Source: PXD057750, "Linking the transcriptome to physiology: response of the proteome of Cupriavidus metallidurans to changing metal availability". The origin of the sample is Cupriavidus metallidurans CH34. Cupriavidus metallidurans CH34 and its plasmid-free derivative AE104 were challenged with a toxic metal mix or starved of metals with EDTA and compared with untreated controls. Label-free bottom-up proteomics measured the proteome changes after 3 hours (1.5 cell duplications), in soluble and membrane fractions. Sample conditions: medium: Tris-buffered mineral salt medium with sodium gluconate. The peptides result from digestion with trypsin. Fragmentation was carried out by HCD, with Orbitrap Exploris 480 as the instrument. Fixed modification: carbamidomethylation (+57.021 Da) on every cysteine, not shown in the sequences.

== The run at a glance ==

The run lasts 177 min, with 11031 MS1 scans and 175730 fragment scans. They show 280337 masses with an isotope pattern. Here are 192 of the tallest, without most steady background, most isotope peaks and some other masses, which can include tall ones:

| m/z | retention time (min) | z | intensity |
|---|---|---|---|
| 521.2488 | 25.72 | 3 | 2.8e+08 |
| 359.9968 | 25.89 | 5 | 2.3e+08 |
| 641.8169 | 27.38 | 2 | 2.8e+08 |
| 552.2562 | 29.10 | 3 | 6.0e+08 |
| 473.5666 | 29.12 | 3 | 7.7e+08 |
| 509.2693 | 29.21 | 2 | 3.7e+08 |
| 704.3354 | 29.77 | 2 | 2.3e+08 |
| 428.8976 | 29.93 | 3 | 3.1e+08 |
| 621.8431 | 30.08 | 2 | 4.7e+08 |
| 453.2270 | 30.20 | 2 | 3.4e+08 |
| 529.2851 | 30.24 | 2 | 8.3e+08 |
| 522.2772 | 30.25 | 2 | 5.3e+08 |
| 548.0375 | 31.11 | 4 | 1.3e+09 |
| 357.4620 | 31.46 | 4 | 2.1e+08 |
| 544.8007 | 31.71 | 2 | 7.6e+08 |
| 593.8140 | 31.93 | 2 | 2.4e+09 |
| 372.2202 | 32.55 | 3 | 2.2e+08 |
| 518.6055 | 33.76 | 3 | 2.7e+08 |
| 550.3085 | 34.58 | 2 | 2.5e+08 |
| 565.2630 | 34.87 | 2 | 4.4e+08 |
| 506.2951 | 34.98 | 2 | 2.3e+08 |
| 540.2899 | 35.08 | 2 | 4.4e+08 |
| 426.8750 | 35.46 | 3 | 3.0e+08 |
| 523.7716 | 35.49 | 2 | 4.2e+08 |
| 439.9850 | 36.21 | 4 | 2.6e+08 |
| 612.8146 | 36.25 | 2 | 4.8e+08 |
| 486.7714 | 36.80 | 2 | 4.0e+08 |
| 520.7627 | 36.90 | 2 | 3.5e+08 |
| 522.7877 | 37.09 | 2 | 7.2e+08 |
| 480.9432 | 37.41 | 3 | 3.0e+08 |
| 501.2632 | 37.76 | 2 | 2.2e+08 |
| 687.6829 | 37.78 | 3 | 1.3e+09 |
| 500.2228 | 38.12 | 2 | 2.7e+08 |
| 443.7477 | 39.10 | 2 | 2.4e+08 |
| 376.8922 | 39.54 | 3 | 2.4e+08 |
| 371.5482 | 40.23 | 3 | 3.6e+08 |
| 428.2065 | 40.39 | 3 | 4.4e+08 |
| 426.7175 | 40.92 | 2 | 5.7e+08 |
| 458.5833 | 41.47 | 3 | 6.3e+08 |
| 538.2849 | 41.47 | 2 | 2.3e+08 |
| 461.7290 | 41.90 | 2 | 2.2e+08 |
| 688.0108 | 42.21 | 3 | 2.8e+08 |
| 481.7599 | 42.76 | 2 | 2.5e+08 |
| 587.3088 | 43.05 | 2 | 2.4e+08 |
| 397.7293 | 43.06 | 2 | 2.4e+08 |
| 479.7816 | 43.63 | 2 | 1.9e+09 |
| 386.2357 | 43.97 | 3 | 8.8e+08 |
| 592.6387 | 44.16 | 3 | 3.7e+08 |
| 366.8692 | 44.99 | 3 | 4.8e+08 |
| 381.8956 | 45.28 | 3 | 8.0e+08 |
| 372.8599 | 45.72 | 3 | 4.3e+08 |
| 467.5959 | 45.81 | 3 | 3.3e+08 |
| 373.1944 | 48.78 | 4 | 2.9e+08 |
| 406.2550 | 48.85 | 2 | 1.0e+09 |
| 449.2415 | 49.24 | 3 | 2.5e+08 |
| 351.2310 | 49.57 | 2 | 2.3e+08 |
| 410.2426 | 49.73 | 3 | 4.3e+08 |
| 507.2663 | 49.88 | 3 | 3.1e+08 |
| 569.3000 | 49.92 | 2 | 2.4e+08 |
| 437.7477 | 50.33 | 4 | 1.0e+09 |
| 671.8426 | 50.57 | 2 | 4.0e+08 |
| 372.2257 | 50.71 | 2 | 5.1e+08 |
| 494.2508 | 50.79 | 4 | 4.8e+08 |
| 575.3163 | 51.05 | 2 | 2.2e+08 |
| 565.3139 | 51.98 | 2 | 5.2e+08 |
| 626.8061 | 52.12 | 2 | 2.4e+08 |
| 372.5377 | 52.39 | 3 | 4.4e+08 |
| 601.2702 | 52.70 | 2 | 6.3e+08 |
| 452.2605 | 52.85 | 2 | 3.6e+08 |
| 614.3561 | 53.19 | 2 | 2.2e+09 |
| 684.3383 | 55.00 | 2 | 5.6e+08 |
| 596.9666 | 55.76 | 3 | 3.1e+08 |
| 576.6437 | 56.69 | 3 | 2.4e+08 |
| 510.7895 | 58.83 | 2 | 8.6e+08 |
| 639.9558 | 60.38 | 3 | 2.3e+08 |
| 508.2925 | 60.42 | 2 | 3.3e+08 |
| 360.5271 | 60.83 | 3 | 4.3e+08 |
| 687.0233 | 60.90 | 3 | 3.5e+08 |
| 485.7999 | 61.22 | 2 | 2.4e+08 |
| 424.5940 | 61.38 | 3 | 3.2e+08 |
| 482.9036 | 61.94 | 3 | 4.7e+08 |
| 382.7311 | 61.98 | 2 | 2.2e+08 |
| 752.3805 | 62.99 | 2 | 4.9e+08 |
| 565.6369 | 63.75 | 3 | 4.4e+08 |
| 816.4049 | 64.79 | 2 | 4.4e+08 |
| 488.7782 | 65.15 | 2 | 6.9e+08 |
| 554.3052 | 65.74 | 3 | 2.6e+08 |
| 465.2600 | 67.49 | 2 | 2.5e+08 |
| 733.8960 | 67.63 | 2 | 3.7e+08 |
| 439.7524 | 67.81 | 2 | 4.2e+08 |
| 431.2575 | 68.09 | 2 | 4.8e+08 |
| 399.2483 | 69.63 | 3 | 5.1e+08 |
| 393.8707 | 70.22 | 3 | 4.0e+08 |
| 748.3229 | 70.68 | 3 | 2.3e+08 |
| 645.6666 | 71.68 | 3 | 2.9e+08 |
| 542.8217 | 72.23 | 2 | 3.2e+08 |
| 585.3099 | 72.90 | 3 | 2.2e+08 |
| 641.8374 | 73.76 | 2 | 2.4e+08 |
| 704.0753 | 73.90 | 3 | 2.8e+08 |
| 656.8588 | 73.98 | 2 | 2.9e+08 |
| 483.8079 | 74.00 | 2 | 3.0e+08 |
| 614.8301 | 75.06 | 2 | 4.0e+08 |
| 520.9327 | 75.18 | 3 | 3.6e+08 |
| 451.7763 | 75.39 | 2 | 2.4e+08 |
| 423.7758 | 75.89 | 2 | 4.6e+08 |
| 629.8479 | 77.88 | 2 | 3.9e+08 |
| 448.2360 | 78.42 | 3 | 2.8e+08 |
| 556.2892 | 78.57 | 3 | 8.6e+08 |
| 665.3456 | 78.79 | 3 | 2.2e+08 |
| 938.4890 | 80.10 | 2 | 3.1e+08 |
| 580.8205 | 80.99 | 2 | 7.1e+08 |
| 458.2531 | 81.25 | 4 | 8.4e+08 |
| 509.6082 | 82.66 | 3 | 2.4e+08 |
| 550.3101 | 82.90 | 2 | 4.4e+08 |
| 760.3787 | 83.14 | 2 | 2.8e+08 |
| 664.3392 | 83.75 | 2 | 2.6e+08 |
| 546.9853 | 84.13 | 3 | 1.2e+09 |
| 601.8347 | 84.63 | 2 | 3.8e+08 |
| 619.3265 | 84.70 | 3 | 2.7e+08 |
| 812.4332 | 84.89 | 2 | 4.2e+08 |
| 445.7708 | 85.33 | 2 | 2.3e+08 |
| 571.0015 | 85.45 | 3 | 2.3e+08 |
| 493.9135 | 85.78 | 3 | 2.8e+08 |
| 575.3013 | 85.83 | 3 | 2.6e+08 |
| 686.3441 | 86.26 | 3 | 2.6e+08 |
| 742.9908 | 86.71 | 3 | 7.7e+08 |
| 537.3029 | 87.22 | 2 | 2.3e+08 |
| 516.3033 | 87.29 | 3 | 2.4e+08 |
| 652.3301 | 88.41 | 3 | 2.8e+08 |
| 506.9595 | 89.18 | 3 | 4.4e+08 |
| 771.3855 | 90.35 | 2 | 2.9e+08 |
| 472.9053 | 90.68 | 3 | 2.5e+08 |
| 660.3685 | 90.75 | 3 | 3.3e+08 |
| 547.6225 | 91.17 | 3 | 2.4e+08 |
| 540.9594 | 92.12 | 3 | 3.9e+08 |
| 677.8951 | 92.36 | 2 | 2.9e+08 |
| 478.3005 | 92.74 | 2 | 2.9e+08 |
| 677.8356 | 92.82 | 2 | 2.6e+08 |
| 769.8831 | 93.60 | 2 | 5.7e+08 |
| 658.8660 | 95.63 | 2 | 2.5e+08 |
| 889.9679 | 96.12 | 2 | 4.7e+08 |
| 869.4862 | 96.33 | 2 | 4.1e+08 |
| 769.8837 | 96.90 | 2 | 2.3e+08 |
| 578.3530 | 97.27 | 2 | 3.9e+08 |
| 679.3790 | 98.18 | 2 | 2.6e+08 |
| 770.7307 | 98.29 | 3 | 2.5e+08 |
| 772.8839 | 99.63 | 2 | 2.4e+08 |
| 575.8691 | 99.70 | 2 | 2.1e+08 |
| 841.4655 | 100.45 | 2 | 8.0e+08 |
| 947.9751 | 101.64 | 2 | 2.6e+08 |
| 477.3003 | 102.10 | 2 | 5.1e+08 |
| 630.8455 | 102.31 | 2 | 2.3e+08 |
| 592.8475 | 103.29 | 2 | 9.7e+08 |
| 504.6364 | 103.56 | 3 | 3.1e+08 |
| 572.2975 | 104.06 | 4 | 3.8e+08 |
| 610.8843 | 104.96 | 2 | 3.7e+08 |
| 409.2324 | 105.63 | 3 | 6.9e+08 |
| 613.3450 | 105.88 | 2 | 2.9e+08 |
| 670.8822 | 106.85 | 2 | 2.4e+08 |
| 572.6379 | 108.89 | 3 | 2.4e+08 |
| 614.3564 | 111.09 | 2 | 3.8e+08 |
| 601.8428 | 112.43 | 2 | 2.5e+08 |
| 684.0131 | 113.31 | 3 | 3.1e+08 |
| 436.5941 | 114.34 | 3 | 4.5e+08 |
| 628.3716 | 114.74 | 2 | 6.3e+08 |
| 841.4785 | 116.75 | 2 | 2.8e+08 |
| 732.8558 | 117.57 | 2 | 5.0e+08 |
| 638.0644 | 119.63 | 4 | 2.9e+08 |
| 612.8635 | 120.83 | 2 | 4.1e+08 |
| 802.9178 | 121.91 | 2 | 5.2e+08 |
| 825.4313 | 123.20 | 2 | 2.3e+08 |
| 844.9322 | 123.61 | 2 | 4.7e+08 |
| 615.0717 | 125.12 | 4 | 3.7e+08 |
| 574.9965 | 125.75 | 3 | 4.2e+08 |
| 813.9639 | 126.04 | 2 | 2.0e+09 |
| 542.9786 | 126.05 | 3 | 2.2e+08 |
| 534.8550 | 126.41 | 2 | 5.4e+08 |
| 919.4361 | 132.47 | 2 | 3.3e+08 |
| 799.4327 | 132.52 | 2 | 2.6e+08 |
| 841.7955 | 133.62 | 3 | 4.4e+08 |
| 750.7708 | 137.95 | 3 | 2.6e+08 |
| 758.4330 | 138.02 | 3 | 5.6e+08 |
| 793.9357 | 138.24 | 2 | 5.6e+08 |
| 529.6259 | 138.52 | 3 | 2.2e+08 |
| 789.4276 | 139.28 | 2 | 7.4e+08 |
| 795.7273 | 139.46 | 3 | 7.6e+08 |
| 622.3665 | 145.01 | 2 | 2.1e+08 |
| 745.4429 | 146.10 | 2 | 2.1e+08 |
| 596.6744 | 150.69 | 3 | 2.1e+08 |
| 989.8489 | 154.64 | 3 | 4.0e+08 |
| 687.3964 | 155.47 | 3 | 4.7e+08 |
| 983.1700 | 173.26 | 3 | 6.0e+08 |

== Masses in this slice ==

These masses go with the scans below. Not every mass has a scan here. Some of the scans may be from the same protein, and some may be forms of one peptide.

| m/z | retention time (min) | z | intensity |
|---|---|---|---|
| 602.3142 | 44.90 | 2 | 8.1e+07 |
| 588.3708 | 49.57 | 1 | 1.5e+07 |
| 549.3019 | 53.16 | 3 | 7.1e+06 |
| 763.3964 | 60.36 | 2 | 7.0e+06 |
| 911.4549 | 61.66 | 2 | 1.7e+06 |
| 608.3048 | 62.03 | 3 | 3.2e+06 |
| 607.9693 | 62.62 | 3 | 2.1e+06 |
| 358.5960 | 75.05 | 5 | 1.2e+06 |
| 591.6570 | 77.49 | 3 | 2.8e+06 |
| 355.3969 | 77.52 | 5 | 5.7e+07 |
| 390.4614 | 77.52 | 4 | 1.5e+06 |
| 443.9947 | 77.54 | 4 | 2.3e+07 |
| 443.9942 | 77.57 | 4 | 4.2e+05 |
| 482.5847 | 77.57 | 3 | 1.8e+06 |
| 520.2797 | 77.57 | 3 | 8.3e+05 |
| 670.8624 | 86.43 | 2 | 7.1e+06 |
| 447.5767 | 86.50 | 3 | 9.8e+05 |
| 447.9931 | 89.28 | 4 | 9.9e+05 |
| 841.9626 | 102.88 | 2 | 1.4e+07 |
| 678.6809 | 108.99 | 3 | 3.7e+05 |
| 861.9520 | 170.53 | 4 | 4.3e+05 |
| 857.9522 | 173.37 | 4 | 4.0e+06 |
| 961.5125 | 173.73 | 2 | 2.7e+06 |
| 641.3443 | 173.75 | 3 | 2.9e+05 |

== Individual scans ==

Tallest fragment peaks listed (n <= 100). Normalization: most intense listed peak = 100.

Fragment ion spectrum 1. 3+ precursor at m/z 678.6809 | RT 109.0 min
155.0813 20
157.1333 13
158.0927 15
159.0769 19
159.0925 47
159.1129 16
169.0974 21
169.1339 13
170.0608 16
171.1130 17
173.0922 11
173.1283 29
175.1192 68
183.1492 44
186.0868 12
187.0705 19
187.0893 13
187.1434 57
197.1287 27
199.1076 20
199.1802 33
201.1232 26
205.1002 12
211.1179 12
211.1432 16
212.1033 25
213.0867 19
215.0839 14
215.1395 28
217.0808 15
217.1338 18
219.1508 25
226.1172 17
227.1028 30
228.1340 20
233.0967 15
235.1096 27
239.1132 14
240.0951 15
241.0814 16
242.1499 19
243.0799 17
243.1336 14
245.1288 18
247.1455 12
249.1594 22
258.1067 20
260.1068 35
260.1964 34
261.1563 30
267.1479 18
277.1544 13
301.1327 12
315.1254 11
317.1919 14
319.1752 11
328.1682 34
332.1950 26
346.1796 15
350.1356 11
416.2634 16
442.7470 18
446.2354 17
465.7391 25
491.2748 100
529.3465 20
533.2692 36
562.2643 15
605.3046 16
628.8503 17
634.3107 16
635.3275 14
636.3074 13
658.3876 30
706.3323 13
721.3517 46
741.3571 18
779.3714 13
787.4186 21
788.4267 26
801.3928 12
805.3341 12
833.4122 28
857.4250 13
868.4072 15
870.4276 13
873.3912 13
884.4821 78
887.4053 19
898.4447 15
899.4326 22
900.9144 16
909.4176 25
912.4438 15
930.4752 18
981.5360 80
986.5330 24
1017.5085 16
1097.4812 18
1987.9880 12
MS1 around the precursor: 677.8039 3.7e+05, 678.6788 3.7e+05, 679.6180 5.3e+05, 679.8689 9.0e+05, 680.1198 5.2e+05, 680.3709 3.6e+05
Interpretation: MTLYLTDNTPPEEIVAAR
ID confidence: confident, 99%
Not ruled out: none in contention
From: Dihydroorotase (pyrC, Q1LRD4)
Assigned peaks: 158.09 is y1-NH3, 175.12 is y1, 205.10 is a2, 215.08 is b2-H2O, 233.10 is b2, 242.15 is internal VAA, 317.19 is y3, 328.17 is b3-H2O, 346.18 is b3, 416.26 is y4, 442.75 is y8^2, 491.27 is y9^2, 529.35 is y5, 658.39 is y6, 787.42 is y7, 884.48 is y8, 981.54 is y9, 1017.51 is precursor^2

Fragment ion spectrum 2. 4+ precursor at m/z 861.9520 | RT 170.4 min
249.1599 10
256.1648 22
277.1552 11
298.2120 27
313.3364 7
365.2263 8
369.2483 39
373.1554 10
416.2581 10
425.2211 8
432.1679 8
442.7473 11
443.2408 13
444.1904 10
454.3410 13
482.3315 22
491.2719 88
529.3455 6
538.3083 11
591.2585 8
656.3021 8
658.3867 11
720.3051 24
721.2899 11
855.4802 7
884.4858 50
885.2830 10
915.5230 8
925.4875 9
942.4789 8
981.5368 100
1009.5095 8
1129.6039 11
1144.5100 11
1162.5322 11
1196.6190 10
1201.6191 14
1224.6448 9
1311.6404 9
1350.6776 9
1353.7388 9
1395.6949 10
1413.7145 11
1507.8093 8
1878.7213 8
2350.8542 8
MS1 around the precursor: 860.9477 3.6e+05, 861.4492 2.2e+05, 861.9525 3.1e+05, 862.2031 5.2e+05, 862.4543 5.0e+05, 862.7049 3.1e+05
Relative to scan 1, the neutral mass is about 1410.76 Da heavier. Recurring here: that scan's y4, y5, y6, y8, y8^2, y9 and y9^2.
Interpretation: ILAALPAGM[Oxidation]AFEPLMTLYLTDNTPPEEIVAAR
ID confidence: fairly confident, 85%
Not ruled out: ILAALPAGMAFEPLM[Oxidation]TLYLTDNTPPEEIVAAR (doubtful, 5%)
Localization is not certain.
From: Dihydroorotase (pyrC, Q1LRD4)
Assigned peaks for the first candidate: 249.16 is internal LY-CO, 256.16 is internal LAA, 277.16 is internal LY, 298.21 is b3, 369.25 is b4, 373.16 is internal PAGM[Oxidation], 416.26 is y4, 432.17 is internal TDNT, 442.75 is y8^2, 444.19 is internal PAGM[Oxidation]A, 454.34 is a5, 482.33 is b5, 491.27 is y9^2, 529.35 is y5, 591.26 is internal PAGM[Oxidation]AF, 658.39 is y6, 884.49 is y8, 981.54 is y9, 1196.62 is y11, 1201.62 is b12, 1311.64 is y12, 1395.69 is y13-NH3

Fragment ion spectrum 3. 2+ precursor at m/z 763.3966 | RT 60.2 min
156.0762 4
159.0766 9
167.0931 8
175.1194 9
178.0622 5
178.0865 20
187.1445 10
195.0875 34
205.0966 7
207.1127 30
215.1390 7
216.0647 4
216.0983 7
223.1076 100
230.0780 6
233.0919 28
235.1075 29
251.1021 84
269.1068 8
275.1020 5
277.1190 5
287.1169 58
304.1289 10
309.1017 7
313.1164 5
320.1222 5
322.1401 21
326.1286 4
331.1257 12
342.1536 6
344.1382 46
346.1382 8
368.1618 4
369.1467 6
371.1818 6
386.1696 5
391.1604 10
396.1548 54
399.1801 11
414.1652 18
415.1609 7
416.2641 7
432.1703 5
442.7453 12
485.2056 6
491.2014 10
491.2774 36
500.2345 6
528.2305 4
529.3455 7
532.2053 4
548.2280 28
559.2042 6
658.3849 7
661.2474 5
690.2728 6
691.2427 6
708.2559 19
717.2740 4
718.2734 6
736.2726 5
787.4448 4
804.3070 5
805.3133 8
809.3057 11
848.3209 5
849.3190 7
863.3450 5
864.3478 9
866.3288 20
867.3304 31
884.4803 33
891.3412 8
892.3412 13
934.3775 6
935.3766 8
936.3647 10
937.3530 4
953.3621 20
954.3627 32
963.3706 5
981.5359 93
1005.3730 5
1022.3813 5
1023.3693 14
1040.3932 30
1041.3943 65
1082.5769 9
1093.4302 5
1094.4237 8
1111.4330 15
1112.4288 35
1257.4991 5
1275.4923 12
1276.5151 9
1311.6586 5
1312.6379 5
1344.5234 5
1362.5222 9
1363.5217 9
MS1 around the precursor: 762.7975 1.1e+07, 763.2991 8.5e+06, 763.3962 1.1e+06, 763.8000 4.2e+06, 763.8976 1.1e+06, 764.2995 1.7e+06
Compared with scan 1, the neutral mass is about 508.24 Da lighter. The peaks in common include that scan's y1, y4, y5, y6, y8, y8^2, y9 and y9^2.
Interpretation: LTDNTPPEEIVAAR
ID confidence: confident, 99%
Not ruled out: none in contention
From: Dihydroorotase (pyrC, Q1LRD4)
Assigned peaks: 175.12 is y1, 187.14 is a2, 215.14 is b2, 416.26 is y4, 442.75 is y8^2, 491.28 is y9^2, 528.23 is b5-NH3, 529.35 is y5, 658.38 is y6, 787.44 is y7, 884.48 is y8, 981.54 is y9, 1082.58 is y10, 1311.66 is y12

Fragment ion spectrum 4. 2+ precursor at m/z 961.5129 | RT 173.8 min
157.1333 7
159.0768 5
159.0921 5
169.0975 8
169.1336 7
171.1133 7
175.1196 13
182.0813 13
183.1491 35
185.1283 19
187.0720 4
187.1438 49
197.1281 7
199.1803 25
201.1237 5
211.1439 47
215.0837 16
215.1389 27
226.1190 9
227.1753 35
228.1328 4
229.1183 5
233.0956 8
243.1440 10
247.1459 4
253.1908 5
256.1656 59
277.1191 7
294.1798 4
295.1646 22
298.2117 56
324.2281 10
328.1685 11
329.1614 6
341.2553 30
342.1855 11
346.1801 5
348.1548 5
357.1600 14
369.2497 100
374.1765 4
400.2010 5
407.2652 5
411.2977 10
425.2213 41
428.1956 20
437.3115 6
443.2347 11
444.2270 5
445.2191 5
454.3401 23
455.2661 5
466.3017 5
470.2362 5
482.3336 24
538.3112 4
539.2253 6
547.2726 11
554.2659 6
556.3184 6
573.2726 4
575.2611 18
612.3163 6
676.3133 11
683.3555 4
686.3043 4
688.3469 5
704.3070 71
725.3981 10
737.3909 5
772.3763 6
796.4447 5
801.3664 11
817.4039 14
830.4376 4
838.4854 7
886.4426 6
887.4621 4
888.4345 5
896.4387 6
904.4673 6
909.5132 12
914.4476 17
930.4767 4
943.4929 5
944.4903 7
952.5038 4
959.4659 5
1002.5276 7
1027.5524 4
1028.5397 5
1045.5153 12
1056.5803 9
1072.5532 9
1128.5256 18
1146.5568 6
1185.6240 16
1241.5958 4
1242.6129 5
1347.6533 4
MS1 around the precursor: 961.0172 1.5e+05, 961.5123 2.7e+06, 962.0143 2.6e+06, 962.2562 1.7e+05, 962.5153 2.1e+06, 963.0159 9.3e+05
Relative to scan 2, the neutral mass is about 1522.77 Da lighter. Shared peaks include that scan's b3, b4 and b5.
Interpretation: ILAALPAGMAFEPLMTLY
ID confidence: confident, 99%
Not ruled out: none in contention
From: Dihydroorotase (pyrC, Q1LRD4)
Assigned peaks: 182.08 is y1, 199.18 is a2, 226.12 is internal PAG, 227.18 is b2, 256.17 is internal LAA, 295.16 is y2, 298.21 is b3, 328.17 is internal LMT-H2O, 341.26 is a4, 342.19 is internal PLM, 346.18 is internal LMT, 348.15 is internal AFE, 357.16 is internal PAGM, 369.25 is b4, 428.20 is internal PAGMA, 443.23 is internal PLMT, 454.34 is a5, 482.33 is b5, 556.32 is internal PLMTL, 575.26 is internal PAGMAF, 737.39 is y6, 838.49 is b9, 909.51 is b10, 952.50 is precursor-H2O^2, 1185.62 is b12

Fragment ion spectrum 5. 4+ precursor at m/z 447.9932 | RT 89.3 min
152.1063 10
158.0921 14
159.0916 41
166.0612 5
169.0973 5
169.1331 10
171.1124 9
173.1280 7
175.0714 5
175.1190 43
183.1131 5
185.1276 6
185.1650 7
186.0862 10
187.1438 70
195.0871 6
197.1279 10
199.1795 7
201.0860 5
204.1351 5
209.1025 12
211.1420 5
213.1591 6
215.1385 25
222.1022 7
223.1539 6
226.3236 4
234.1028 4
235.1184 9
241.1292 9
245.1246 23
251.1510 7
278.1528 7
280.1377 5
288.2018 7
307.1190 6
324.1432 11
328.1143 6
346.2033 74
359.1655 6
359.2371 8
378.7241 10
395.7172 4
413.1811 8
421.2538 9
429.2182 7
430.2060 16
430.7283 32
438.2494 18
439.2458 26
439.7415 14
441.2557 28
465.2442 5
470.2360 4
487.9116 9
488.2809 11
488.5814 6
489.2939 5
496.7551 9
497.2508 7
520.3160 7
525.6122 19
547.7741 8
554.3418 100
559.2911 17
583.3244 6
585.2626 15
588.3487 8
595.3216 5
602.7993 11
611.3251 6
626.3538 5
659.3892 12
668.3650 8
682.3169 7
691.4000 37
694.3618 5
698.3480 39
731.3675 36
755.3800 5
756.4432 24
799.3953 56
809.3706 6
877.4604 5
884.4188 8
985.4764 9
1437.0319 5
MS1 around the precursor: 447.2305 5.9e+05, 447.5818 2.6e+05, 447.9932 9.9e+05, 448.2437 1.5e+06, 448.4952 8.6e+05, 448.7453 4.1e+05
Interpretation: LTITRPDDWHLH[Oxidation]LR
ID confidence: fairly confident, 90%
Not ruled out: none in contention
From: Dihydroorotase (pyrC, Q1LRD4)
Assigned peaks: 158.09 is y1-NH3, 159.09 is imm(W), 175.12 is y1, 187.14 is a2, 197.13 is b2-H2O, 215.14 is b2, 223.15 is internal HL-CO, 251.15 is internal HL, 288.20 is y2, 324.14 is internal WH, 328.11 is internal PDD, 346.20 is y5^2, 430.73 is y6-NH3^2, 439.25 is y6^2, 441.26 is y3, 470.24 is internal TRPD, 487.91 is y11^3, 496.76 is y7^2, 525.61 is y12^3, 554.34 is y4, 559.29 is y13^3, 602.80 is y9^2, 691.40 is y5, 731.37 is y11^2, 799.40 is b13-NH3^2

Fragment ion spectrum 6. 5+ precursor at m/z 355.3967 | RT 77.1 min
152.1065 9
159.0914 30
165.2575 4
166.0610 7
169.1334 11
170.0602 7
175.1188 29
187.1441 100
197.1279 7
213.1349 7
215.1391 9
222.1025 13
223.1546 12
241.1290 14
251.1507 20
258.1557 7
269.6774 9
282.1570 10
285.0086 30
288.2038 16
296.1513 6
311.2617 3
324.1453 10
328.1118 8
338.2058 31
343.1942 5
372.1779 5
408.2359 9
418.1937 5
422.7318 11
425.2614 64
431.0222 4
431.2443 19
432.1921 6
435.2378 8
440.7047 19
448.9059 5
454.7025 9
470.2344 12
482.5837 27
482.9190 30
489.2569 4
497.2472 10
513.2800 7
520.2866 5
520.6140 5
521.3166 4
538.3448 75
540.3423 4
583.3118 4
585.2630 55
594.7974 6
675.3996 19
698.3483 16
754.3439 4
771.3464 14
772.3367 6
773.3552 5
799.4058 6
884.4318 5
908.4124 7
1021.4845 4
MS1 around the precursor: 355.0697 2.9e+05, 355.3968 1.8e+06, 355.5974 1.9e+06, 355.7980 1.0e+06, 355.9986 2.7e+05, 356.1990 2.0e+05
Compared with scan 5, this peptide measures about 16.00 Da lighter. Shared peaks include that scan's b2, y1 and y2. Moved by the same mass, divided by the ion's charge: that scan's y3 to 425.26, y4 to 538.34, y5 to 675.40, y5^2 to 338.21, y6^2 to 431.24.
Interpretation: LTITRPDDWHLHLR
ID confidence: confident, 99%
Not ruled out: none in contention
From: Dihydroorotase (pyrC, Q1LRD4)
Assigned peaks: 159.09 is imm(W), 175.12 is y1, 187.14 is a2, 197.13 is b2-H2O, 213.13 is y3^2, 215.14 is b2, 223.15 is internal HL-CO, 251.15 is internal HL, 258.16 is internal TR, 269.68 is y4^2, 288.20 is y2, 296.15 is internal WH-CO, 324.15 is internal WH, 328.11 is internal PDD, 338.21 is y5^2, 408.24 is y3-NH3, 422.73 is y6-NH3^2, 425.26 is y3, 431.24 is y6^2, 448.91 is y10^3, 470.23 is internal TRPD, 482.58 is y11^3, 482.92 is y11^3 isotope, 520.29 is y12^3, 521.32 is y4-NH3, 538.34 is y4, 594.80 is y9^2, 675.40 is y5

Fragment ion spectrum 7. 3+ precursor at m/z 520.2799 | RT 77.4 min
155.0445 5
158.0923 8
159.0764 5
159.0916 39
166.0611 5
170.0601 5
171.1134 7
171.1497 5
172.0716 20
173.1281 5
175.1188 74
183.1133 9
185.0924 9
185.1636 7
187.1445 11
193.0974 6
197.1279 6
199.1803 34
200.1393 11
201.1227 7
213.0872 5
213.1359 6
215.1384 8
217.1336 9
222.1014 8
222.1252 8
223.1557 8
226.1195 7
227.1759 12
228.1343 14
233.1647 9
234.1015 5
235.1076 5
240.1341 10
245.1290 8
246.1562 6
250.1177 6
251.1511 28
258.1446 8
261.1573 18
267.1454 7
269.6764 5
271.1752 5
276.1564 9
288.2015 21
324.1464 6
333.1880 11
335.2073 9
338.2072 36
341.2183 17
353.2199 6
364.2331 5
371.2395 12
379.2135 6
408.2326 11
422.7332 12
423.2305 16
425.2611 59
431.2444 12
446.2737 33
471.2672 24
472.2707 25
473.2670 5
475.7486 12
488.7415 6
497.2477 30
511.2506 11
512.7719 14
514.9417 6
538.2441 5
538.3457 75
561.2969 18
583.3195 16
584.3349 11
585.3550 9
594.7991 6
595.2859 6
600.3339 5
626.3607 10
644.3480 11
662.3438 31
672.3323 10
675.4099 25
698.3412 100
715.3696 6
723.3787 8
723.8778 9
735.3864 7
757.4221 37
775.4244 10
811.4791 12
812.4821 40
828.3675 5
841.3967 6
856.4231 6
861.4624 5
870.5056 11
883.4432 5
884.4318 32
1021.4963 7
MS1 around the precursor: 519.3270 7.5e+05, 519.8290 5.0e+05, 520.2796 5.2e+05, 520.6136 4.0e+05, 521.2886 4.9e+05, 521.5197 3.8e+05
Relative to scan 6, this peptide measures about 214.13 Da lighter. The peaks in common include scan 6's y3, y3^2, y4, y4^2, y5, y5^2, y6^2 and y9^2.
Interpretation: ITRPDDWHLHLR
ID confidence: confident, 99%
Not ruled out: none in contention
From: Dihydroorotase (pyrC, Q1LRD4)
Assigned peaks: 158.09 is y1-NH3, 159.09 is imm(W), 175.12 is y1, 185.09 is internal PD-CO, 187.14 is a2, 197.13 is b2-H2O, 213.09 is internal PD, 213.14 is y3^2, 215.14 is b2, 223.16 is internal HL-CO, 251.15 is internal HL, 269.68 is y4^2, 271.18 is y2-NH3, 288.20 is y2, 324.15 is internal WH, 338.21 is y5^2, 364.23 is internal LHL, 371.24 is b3, 408.23 is y3-NH3, 422.73 is y6-NH3^2, 425.26 is y3, 431.24 is y6^2, 511.25 is b8^2, 538.35 is y4, 583.32 is b5, 594.80 is y9^2, 675.41 is y5, 698.34 is b6, 723.38 is y11^2, 723.88 is y11^2 isotope, 884.43 is b7, 1021.50 is b8

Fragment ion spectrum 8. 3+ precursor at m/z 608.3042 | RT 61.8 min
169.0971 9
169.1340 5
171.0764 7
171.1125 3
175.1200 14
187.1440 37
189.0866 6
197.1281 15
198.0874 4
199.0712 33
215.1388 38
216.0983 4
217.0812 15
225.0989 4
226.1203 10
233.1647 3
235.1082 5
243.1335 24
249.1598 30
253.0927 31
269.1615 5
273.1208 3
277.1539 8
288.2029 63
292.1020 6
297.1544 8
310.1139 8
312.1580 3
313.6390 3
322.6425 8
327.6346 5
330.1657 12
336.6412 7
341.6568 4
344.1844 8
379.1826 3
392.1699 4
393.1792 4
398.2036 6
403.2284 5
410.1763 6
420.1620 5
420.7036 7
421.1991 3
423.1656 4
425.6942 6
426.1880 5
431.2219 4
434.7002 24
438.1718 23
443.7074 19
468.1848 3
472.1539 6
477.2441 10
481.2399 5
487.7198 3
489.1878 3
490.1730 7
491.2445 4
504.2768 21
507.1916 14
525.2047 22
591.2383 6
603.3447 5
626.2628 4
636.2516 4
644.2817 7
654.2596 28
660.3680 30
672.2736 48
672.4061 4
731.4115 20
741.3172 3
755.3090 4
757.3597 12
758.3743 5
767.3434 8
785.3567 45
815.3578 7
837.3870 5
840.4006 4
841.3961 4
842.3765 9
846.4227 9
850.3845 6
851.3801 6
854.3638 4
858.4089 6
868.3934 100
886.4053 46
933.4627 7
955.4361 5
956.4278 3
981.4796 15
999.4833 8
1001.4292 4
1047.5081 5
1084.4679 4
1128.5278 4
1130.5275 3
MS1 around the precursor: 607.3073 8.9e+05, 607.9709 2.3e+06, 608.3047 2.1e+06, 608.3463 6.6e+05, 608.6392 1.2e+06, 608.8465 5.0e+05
Interpretation: LYPAGATTNSDAGVTDIR at M+1
ID confidence: confident, 99%
Not ruled out: none in contention
From: Dihydroorotase (pyrC, Q1LRD4)
Assigned peaks: 175.12 is y1, 249.16 is a2, 277.15 is b2, 288.20 is y2, 403.23 is y3, 504.28 is y4, 603.34 is y5, 660.37 is y6, 731.41 is y7, 846.42 is y8, 933.46 is y9, 1047.51 is y10

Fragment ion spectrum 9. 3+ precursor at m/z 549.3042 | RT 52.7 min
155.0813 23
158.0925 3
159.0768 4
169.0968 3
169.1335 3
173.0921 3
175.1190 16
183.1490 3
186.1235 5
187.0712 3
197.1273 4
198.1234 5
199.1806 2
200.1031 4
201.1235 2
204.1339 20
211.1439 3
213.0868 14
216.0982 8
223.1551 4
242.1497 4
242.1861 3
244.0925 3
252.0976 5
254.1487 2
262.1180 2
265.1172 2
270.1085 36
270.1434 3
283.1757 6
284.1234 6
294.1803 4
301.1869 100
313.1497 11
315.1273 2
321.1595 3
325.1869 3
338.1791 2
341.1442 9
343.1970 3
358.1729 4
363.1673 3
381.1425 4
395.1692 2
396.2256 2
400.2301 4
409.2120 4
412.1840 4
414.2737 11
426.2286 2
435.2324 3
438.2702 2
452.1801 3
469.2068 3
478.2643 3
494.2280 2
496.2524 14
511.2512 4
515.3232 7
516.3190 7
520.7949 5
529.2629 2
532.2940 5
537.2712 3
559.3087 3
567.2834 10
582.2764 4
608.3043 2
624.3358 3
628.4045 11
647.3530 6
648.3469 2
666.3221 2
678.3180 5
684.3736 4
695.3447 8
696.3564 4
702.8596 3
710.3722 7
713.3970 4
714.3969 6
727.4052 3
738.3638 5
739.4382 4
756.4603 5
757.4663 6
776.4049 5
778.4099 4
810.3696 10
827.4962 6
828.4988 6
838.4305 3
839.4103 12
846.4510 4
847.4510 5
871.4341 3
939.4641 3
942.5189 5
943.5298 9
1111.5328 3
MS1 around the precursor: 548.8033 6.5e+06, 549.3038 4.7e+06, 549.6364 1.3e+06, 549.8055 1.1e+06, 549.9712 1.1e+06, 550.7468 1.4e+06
Interpretation: LKPPVTTVDQASAYR
ID confidence: fairly confident, 90%
Not ruled out: none in contention
From: Dihydroorotase (pyrC, Q1LRD4)
Assigned peaks: 158.09 is y1-NH3, 175.12 is y1, 242.19 is b2, 321.16 is y2-NH3, 338.18 is y2, 409.21 is y3, 496.25 is y4, 567.28 is y5, 678.32 is y6-NH3, 695.34 is y6, 702.86 is y13^2, 810.37 is y7, 1111.53 is y10

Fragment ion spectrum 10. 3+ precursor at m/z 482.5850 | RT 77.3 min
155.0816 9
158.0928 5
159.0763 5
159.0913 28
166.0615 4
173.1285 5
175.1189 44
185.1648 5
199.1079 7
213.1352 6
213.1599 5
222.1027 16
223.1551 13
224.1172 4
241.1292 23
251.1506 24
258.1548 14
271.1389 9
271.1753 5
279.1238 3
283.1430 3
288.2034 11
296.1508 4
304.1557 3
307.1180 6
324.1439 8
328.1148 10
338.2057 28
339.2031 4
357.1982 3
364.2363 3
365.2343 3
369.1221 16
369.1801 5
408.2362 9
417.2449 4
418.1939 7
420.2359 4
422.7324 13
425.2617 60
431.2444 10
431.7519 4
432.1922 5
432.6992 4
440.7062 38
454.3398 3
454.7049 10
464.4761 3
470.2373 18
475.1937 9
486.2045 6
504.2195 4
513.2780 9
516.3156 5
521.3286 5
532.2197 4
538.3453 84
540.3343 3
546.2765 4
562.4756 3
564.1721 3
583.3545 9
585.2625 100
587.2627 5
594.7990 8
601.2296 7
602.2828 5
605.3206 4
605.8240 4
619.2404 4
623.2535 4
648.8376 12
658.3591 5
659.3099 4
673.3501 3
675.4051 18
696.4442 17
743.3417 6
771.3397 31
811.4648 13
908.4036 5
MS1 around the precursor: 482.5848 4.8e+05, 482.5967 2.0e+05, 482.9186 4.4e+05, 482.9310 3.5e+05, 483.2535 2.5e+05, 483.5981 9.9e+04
Compared with scan 7, the neutral mass is about 113.08 Da lighter. The two peak together, so the shorter may have broken off the longer in the ion source. Shared peaks include that scan's y2, y3, y3^2, y4, y5, y5^2, y6^2 and y9^2. Moved by the same mass: scan 7's b3 to 258.15 (b2 here), b5 to 470.24 (b4 here), b6 to 585.26 (b5 here), b7 to 771.34 (b6 here), b8 to 908.40 (b7 here).
Interpretation: TRPDDWHLHLR
ID confidence: confident, 99%
Not ruled out: none in contention
From: Dihydroorotase (pyrC, Q1LRD4)
Assigned peaks: 158.09 is y1-NH3, 159.09 is imm(W), 175.12 is y1, 213.14 is y3^2, 223.16 is internal HL-CO, 241.13 is b2-NH3, 251.15 is internal HL, 258.15 is b2, 271.18 is y2-NH3, 288.20 is y2, 296.15 is internal WH-CO, 324.14 is internal WH, 328.11 is internal PDD, 338.21 is y5^2, 364.24 is internal LHL, 408.24 is y3-NH3, 422.73 is y6-NH3^2, 425.26 is y3, 431.24 is y6^2, 454.70 is b7^2, 470.24 is b4, 538.35 is y4, 546.28 is y8^2, 585.26 is b5, 594.80 is y9^2, 675.41 is y5, 743.34 is a6, 771.34 is b6, 908.40 is b7

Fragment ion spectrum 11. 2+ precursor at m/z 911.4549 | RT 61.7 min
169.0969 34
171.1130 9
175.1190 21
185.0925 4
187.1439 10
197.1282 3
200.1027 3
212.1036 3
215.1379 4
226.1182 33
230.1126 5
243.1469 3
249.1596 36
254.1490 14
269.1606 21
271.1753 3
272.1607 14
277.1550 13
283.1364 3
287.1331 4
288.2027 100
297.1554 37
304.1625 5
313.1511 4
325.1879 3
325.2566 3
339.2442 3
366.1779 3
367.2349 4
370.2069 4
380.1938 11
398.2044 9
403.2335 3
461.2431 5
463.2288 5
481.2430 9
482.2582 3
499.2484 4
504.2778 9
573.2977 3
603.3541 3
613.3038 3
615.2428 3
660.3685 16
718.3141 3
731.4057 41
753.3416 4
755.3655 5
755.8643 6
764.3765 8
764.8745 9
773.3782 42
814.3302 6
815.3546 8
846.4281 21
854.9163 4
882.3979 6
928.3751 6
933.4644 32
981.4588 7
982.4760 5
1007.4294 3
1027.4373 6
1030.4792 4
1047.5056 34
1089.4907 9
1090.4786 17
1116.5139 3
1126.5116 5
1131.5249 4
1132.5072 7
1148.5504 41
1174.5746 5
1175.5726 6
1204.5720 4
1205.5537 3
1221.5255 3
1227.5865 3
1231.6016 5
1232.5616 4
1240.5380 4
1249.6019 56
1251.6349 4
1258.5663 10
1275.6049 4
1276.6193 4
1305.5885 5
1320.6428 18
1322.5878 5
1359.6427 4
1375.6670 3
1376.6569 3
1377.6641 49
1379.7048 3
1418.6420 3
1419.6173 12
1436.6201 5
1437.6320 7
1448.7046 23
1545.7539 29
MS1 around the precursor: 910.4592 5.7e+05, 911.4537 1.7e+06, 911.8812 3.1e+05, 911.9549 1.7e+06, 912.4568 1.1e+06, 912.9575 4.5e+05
Interpretation: LYPAGATTNSDAGVTDIR
ID confidence: confident, 99%
Not ruled out: none in contention
From: Dihydroorotase (pyrC, Q1LRD4)
Assigned peaks: 169.10 is internal PA, 175.12 is y1, 200.10 is internal AGA, 212.10 is internal GAT-H2O, 226.12 is internal PAG, 230.11 is internal GAT, 249.16 is a2, 271.18 is y2-NH3, 277.16 is b2, 288.20 is y2, 297.16 is internal PAGA, 398.20 is internal PAGAT, 403.23 is y3, 499.25 is internal PAGATT, 504.28 is y4, 573.30 is b6, 603.35 is y5, 660.37 is y6, 731.41 is y7, 764.38 is y16-H2O^2, 764.87 is y16-NH3^2, 773.38 is y16^2, 846.43 is y8, 854.92 is y17^2, 933.46 is y9, 1030.48 is y10-NH3, 1047.51 is y10, 1131.52 is y11-NH3, 1148.55 is y11, 1231.60 is y12-H2O, 1249.60 is y12, 1320.64 is y13, 1359.64 is y14-H2O, 1377.66 is y14, 1448.70 is y15, 1545.75 is y16

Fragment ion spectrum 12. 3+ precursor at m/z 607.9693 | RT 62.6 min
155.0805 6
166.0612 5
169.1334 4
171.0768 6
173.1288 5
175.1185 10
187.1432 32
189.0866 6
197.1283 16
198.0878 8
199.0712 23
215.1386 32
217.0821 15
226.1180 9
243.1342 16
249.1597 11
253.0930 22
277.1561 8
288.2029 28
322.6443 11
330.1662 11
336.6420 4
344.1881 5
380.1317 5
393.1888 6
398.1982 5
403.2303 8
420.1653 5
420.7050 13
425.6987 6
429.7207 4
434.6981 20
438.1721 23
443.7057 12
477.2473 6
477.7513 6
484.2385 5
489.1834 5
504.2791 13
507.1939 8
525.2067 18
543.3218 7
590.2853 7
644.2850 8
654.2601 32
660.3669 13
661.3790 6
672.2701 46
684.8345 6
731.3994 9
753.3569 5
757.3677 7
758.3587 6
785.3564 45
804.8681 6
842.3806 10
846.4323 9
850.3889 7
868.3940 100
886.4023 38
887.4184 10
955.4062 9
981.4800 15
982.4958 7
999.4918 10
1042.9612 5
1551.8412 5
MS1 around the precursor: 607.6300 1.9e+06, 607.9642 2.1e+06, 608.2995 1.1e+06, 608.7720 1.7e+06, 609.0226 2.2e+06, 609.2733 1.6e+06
Same neutral mass as scan 11, in a different charge state. Recurring here: scan 11's b2, y1, y2, y3, y4, y6, y7 and y8.
Interpretation: LYPAGATTNSDAGVTDIR
ID confidence: fairly confident, 90%
Not ruled out: none in contention
From: Dihydroorotase (pyrC, Q1LRD4)
Assigned peaks: 175.12 is y1, 249.16 is a2, 277.16 is b2, 288.20 is y2, 403.23 is y3, 504.28 is y4, 660.37 is y6, 731.40 is y7, 846.43 is y8

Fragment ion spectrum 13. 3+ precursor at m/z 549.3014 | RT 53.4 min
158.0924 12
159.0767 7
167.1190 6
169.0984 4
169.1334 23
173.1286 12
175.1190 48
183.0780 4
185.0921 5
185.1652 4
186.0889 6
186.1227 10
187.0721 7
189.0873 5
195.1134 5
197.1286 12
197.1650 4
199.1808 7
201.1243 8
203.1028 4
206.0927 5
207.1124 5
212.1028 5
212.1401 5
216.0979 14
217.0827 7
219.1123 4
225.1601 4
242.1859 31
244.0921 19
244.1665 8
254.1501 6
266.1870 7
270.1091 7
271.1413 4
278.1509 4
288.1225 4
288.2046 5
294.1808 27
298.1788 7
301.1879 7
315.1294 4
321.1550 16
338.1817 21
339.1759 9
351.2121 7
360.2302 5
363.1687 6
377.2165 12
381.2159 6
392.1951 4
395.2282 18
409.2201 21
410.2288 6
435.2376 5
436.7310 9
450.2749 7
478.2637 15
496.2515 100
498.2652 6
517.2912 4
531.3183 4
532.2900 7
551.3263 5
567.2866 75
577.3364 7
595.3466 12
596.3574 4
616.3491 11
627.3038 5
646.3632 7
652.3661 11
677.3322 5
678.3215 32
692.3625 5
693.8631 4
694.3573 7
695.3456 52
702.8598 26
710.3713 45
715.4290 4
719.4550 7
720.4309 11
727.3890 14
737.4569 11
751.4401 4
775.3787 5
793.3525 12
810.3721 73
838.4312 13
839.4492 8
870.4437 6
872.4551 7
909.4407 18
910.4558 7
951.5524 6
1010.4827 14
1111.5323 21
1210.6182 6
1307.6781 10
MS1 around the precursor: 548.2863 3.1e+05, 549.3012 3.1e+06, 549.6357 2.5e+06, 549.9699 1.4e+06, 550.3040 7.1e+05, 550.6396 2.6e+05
The same precursor as scan 9. Recurring here: that scan's y2, y3, y4, y5, y6, y7, y10 and y13^2.
Interpretation: LKPPVTTVDQASAYR
ID confidence: confident, 99%
Not ruled out: none in contention
From: Dihydroorotase (pyrC, Q1LRD4)
Assigned peaks: 158.09 is y1-NH3, 159.08 is internal AS, 167.12 is internal PP-CO, 169.13 is internal PV-CO, 173.13 is internal VT-CO, 175.12 is y1, 185.09 is internal TT-H2O, 195.11 is internal PP, 197.13 is internal PV, 201.12 is internal VT, 203.10 is internal TT, 216.10 is internal DQ-CO, 225.16 is b2-NH3, 242.19 is b2, 244.09 is internal DQ, 294.18 is internal PPV, 315.13 is internal DQA, 321.16 is y2-NH3, 338.18 is y2, 339.18 is y6-H2O^2, 360.23 is b7-H2O^2, 392.20 is y3-NH3, 395.23 is internal PPVT, 409.22 is y3, 496.25 is y4, 567.29 is y5, 595.35 is internal PPVTTV, 677.33 is y6-H2O, 678.32 is y6-NH3, 693.86 is y13-H2O^2, 695.35 is y6, 702.86 is y13^2, 720.43 is b7-NH3, 727.39 is b14-H2O^2, 737.46 is b7, 793.35 is y7-NH3, 810.37 is y7, 909.44 is y8, 951.55 is b9, 1010.48 is y9, 1111.53 is y10, 1210.62 is y11

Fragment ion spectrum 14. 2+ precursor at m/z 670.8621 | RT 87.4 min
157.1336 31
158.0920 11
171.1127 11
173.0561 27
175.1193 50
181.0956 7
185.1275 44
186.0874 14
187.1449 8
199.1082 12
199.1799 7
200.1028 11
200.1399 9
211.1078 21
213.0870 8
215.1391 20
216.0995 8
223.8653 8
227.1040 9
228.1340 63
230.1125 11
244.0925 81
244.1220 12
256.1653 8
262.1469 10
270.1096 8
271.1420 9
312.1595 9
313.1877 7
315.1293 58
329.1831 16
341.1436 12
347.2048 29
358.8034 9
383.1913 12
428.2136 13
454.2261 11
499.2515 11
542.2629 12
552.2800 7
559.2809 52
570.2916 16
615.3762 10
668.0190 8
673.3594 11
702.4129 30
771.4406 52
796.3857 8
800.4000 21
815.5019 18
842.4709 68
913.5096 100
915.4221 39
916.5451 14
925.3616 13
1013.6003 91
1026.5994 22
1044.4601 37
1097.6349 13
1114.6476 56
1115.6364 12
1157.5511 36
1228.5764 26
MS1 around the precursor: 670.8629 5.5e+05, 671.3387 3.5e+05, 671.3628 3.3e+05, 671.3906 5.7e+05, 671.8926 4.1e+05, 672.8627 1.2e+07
Interpretation: DGAALAAVLPDTAR
ID confidence: confident, 99%
Not ruled out: none in contention
From: Dihydroorotase (pyrC, Q1LRD4)
Assigned peaks: 157.13 is internal AL-CO, 158.09 is y1-NH3, 171.11 is internal AV, 173.06 is b2, 175.12 is y1, 185.13 is internal AL, 200.10 is internal GAA, 213.09 is internal PD, 216.10 is a3, 244.09 is b3, 256.17 is internal AAL, 313.19 is internal GAAL, 315.13 is b4, 347.20 is y3, 428.21 is b5, 499.25 is b6, 542.26 is y5-NH3, 552.28 is b7-H2O, 559.28 is y5, 570.29 is b7, 771.44 is y7, 842.47 is y8, 913.51 is y9, 1026.60 is y10, 1097.63 is y11
Likely also present: VQTPTLSIVVER (2+), giving 228.13 is b2, 329.18 is b3, 702.41 is y6, 815.50 is y7, 916.55 is y8, 1013.60 is y9, 1114.65 is y10

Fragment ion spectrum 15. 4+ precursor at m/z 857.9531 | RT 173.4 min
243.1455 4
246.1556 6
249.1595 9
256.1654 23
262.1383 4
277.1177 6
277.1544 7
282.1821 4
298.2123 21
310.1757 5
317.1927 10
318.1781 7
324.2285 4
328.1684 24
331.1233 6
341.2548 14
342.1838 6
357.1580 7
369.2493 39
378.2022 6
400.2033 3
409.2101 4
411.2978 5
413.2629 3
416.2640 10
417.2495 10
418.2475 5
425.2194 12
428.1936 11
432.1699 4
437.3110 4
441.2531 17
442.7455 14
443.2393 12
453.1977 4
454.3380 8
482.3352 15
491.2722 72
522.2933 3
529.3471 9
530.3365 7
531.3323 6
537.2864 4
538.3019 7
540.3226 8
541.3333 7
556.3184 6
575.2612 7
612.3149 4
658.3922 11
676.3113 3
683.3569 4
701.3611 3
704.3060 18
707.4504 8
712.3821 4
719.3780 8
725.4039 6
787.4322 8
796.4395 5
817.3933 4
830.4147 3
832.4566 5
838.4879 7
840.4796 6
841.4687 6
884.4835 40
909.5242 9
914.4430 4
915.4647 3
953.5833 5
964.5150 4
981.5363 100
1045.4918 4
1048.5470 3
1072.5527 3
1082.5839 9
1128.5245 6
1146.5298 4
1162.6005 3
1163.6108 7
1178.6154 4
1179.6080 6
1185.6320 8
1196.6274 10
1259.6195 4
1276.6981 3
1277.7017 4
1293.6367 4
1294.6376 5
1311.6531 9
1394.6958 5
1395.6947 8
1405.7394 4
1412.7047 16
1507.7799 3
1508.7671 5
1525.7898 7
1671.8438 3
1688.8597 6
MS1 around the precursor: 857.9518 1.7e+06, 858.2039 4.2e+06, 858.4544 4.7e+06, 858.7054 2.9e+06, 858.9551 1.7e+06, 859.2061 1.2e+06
Against scan 2, this peptide measures about 16.00 Da lighter. The peaks in common include scan 2's y5, y6, y8, y8^2, y9, y9^2, y11 and y12. Moved by the same mass: scan 2's b12 to 1185.63.
Interpretation: ILAALPAGMAFEPLMTLYLTDNTPPEEIVAAR
ID confidence: confident, 99%
Not ruled out: none in contention
From: Dihydroorotase (pyrC, Q1LRD4)
Assigned peaks: 246.16 is y2, 249.16 is internal LY-CO, 256.17 is internal LAA, 277.12 is internal FE, 277.15 is internal LY, 282.18 is internal ALP, 298.21 is b3, 317.19 is y3, 331.12 is internal TDN, 341.25 is a4, 342.18 is internal PLM, 357.16 is internal PAGM, 369.25 is b4, 378.20 is internal TLY, 416.26 is y4, 428.19 is internal PAGMA, 432.17 is internal TDNT, 442.75 is y8^2, 453.20 is internal PPEE, 454.34 is a5, 482.34 is b5, 491.27 is y9^2, 529.35 is y5, 556.32 is internal PLMTL, 575.26 is internal PAGMAF, 658.39 is y6, 707.45 is b8, 719.38 is internal PLMTLY, 787.43 is y7, 838.49 is b9, 884.48 is y8, 909.52 is b10, 964.52 is y9-NH3, 981.54 is y9, 1082.58 is y10, 1178.62 is y11-H2O, 1179.61 is y11-NH3, 1185.63 is b12, 1196.63 is y11, 1293.64 is y12-H2O, 1294.64 is y12-NH3, 1311.65 is y12, 1394.70 is y13-H2O, 1395.69 is y13-H2O isotope, 1412.70 is y13, 1507.78 is y14-H2O, 1508.77 is y14-NH3, 1525.79 is y14, 1688.86 is y15

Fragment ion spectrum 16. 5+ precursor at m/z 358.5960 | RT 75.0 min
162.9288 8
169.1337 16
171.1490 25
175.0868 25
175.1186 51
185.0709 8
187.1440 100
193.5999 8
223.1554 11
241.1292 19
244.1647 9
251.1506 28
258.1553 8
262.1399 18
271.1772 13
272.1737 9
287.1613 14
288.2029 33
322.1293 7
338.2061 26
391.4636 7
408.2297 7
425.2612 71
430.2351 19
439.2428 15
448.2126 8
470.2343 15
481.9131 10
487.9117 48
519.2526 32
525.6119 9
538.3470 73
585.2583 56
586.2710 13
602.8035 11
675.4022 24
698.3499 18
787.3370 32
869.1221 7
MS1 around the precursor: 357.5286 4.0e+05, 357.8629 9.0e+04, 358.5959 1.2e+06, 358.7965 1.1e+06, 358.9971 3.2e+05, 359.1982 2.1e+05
Same neutral mass as scan 5, in a different charge state, but 14 min earlier. A modification may sit on another residue here, which would move the fragments between the two sites. Recurring here: that scan's y1, y2, y6^2, y9^2, y11^3 and y12^3.
Interpretation: LTITRPDDW[Oxidation]HLHLR
ID confidence: leaning, 75%
Not ruled out: something unlisted (doubtful, 25%)
From: Dihydroorotase (pyrC, Q1LRD4), if the peptide is right
Assigned peaks: 175.12 is y1, 187.14 is a2, 223.16 is internal HL-CO, 251.15 is internal HL, 258.16 is internal TR, 271.18 is y2-NH3, 288.20 is y2, 338.21 is y5^2, 408.23 is y3-NH3, 425.26 is y3, 439.24 is y6^2, 470.23 is internal TRPD, 487.91 is y11^3, 525.61 is y12^3, 538.35 is y4, 602.80 is y9^2, 675.40 is y5

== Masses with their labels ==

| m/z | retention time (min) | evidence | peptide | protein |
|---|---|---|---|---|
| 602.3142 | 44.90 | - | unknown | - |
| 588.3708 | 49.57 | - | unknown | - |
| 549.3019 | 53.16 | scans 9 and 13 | LKPPVTTVDQASAYR | pyrC |
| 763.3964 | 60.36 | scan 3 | LTDNTPPEEIVAAR | pyrC |
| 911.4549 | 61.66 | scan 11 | LYPAGATTNSDAGVTDIR | pyrC |
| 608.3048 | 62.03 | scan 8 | LYPAGATTNSDAGVTDIR at M+1 | pyrC |
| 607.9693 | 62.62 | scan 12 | LYPAGATTNSDAGVTDIR | pyrC |
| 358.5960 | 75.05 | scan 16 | LTITRPDDW[Oxidation]HLHLR (uncertain) | pyrC, if the peptide is right |
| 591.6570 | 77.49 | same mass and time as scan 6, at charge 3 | LTITRPDDWHLHLR | pyrC |
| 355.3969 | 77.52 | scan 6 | LTITRPDDWHLHLR | pyrC |
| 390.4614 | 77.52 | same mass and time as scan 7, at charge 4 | ITRPDDWHLHLR | pyrC |
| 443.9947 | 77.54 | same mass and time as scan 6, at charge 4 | LTITRPDDWHLHLR | pyrC |
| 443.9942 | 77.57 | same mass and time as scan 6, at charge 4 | LTITRPDDWHLHLR | pyrC |
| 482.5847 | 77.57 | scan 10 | TRPDDWHLHLR | pyrC |
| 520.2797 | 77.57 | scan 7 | ITRPDDWHLHLR | pyrC |
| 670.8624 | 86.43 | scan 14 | DGAALAAVLPDTAR | pyrC |
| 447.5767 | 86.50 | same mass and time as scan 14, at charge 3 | DGAALAAVLPDTAR | pyrC |
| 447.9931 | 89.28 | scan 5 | LTITRPDDWHLH[Oxidation]LR | pyrC |
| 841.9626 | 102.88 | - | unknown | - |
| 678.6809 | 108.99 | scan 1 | MTLYLTDNTPPEEIVAAR | pyrC |
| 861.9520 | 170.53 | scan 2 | ILAALPAGM[Oxidation]AFEPLMTLYLTDNTPPEEIVAAR (site uncertain) | pyrC |
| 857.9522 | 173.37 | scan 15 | ILAALPAGMAFEPLMTLYLTDNTPPEEIVAAR | pyrC |
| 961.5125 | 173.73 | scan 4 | ILAALPAGMAFEPLMTLY | pyrC |
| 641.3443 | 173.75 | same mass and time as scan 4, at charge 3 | ILAALPAGMAFEPLMTLY | pyrC |

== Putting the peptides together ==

- Scans 1, 2, 3, 4, 5, 6, 7, 8, 9, 10, 11, 12, 13, 14 and 15: 10 peptides of Dihydroorotase (pyrC, Q1LRD4). These scans cover residues 5-32, 43-57, 60-91 and 101-118 of its 344 residues. Scan 16 may belong here too.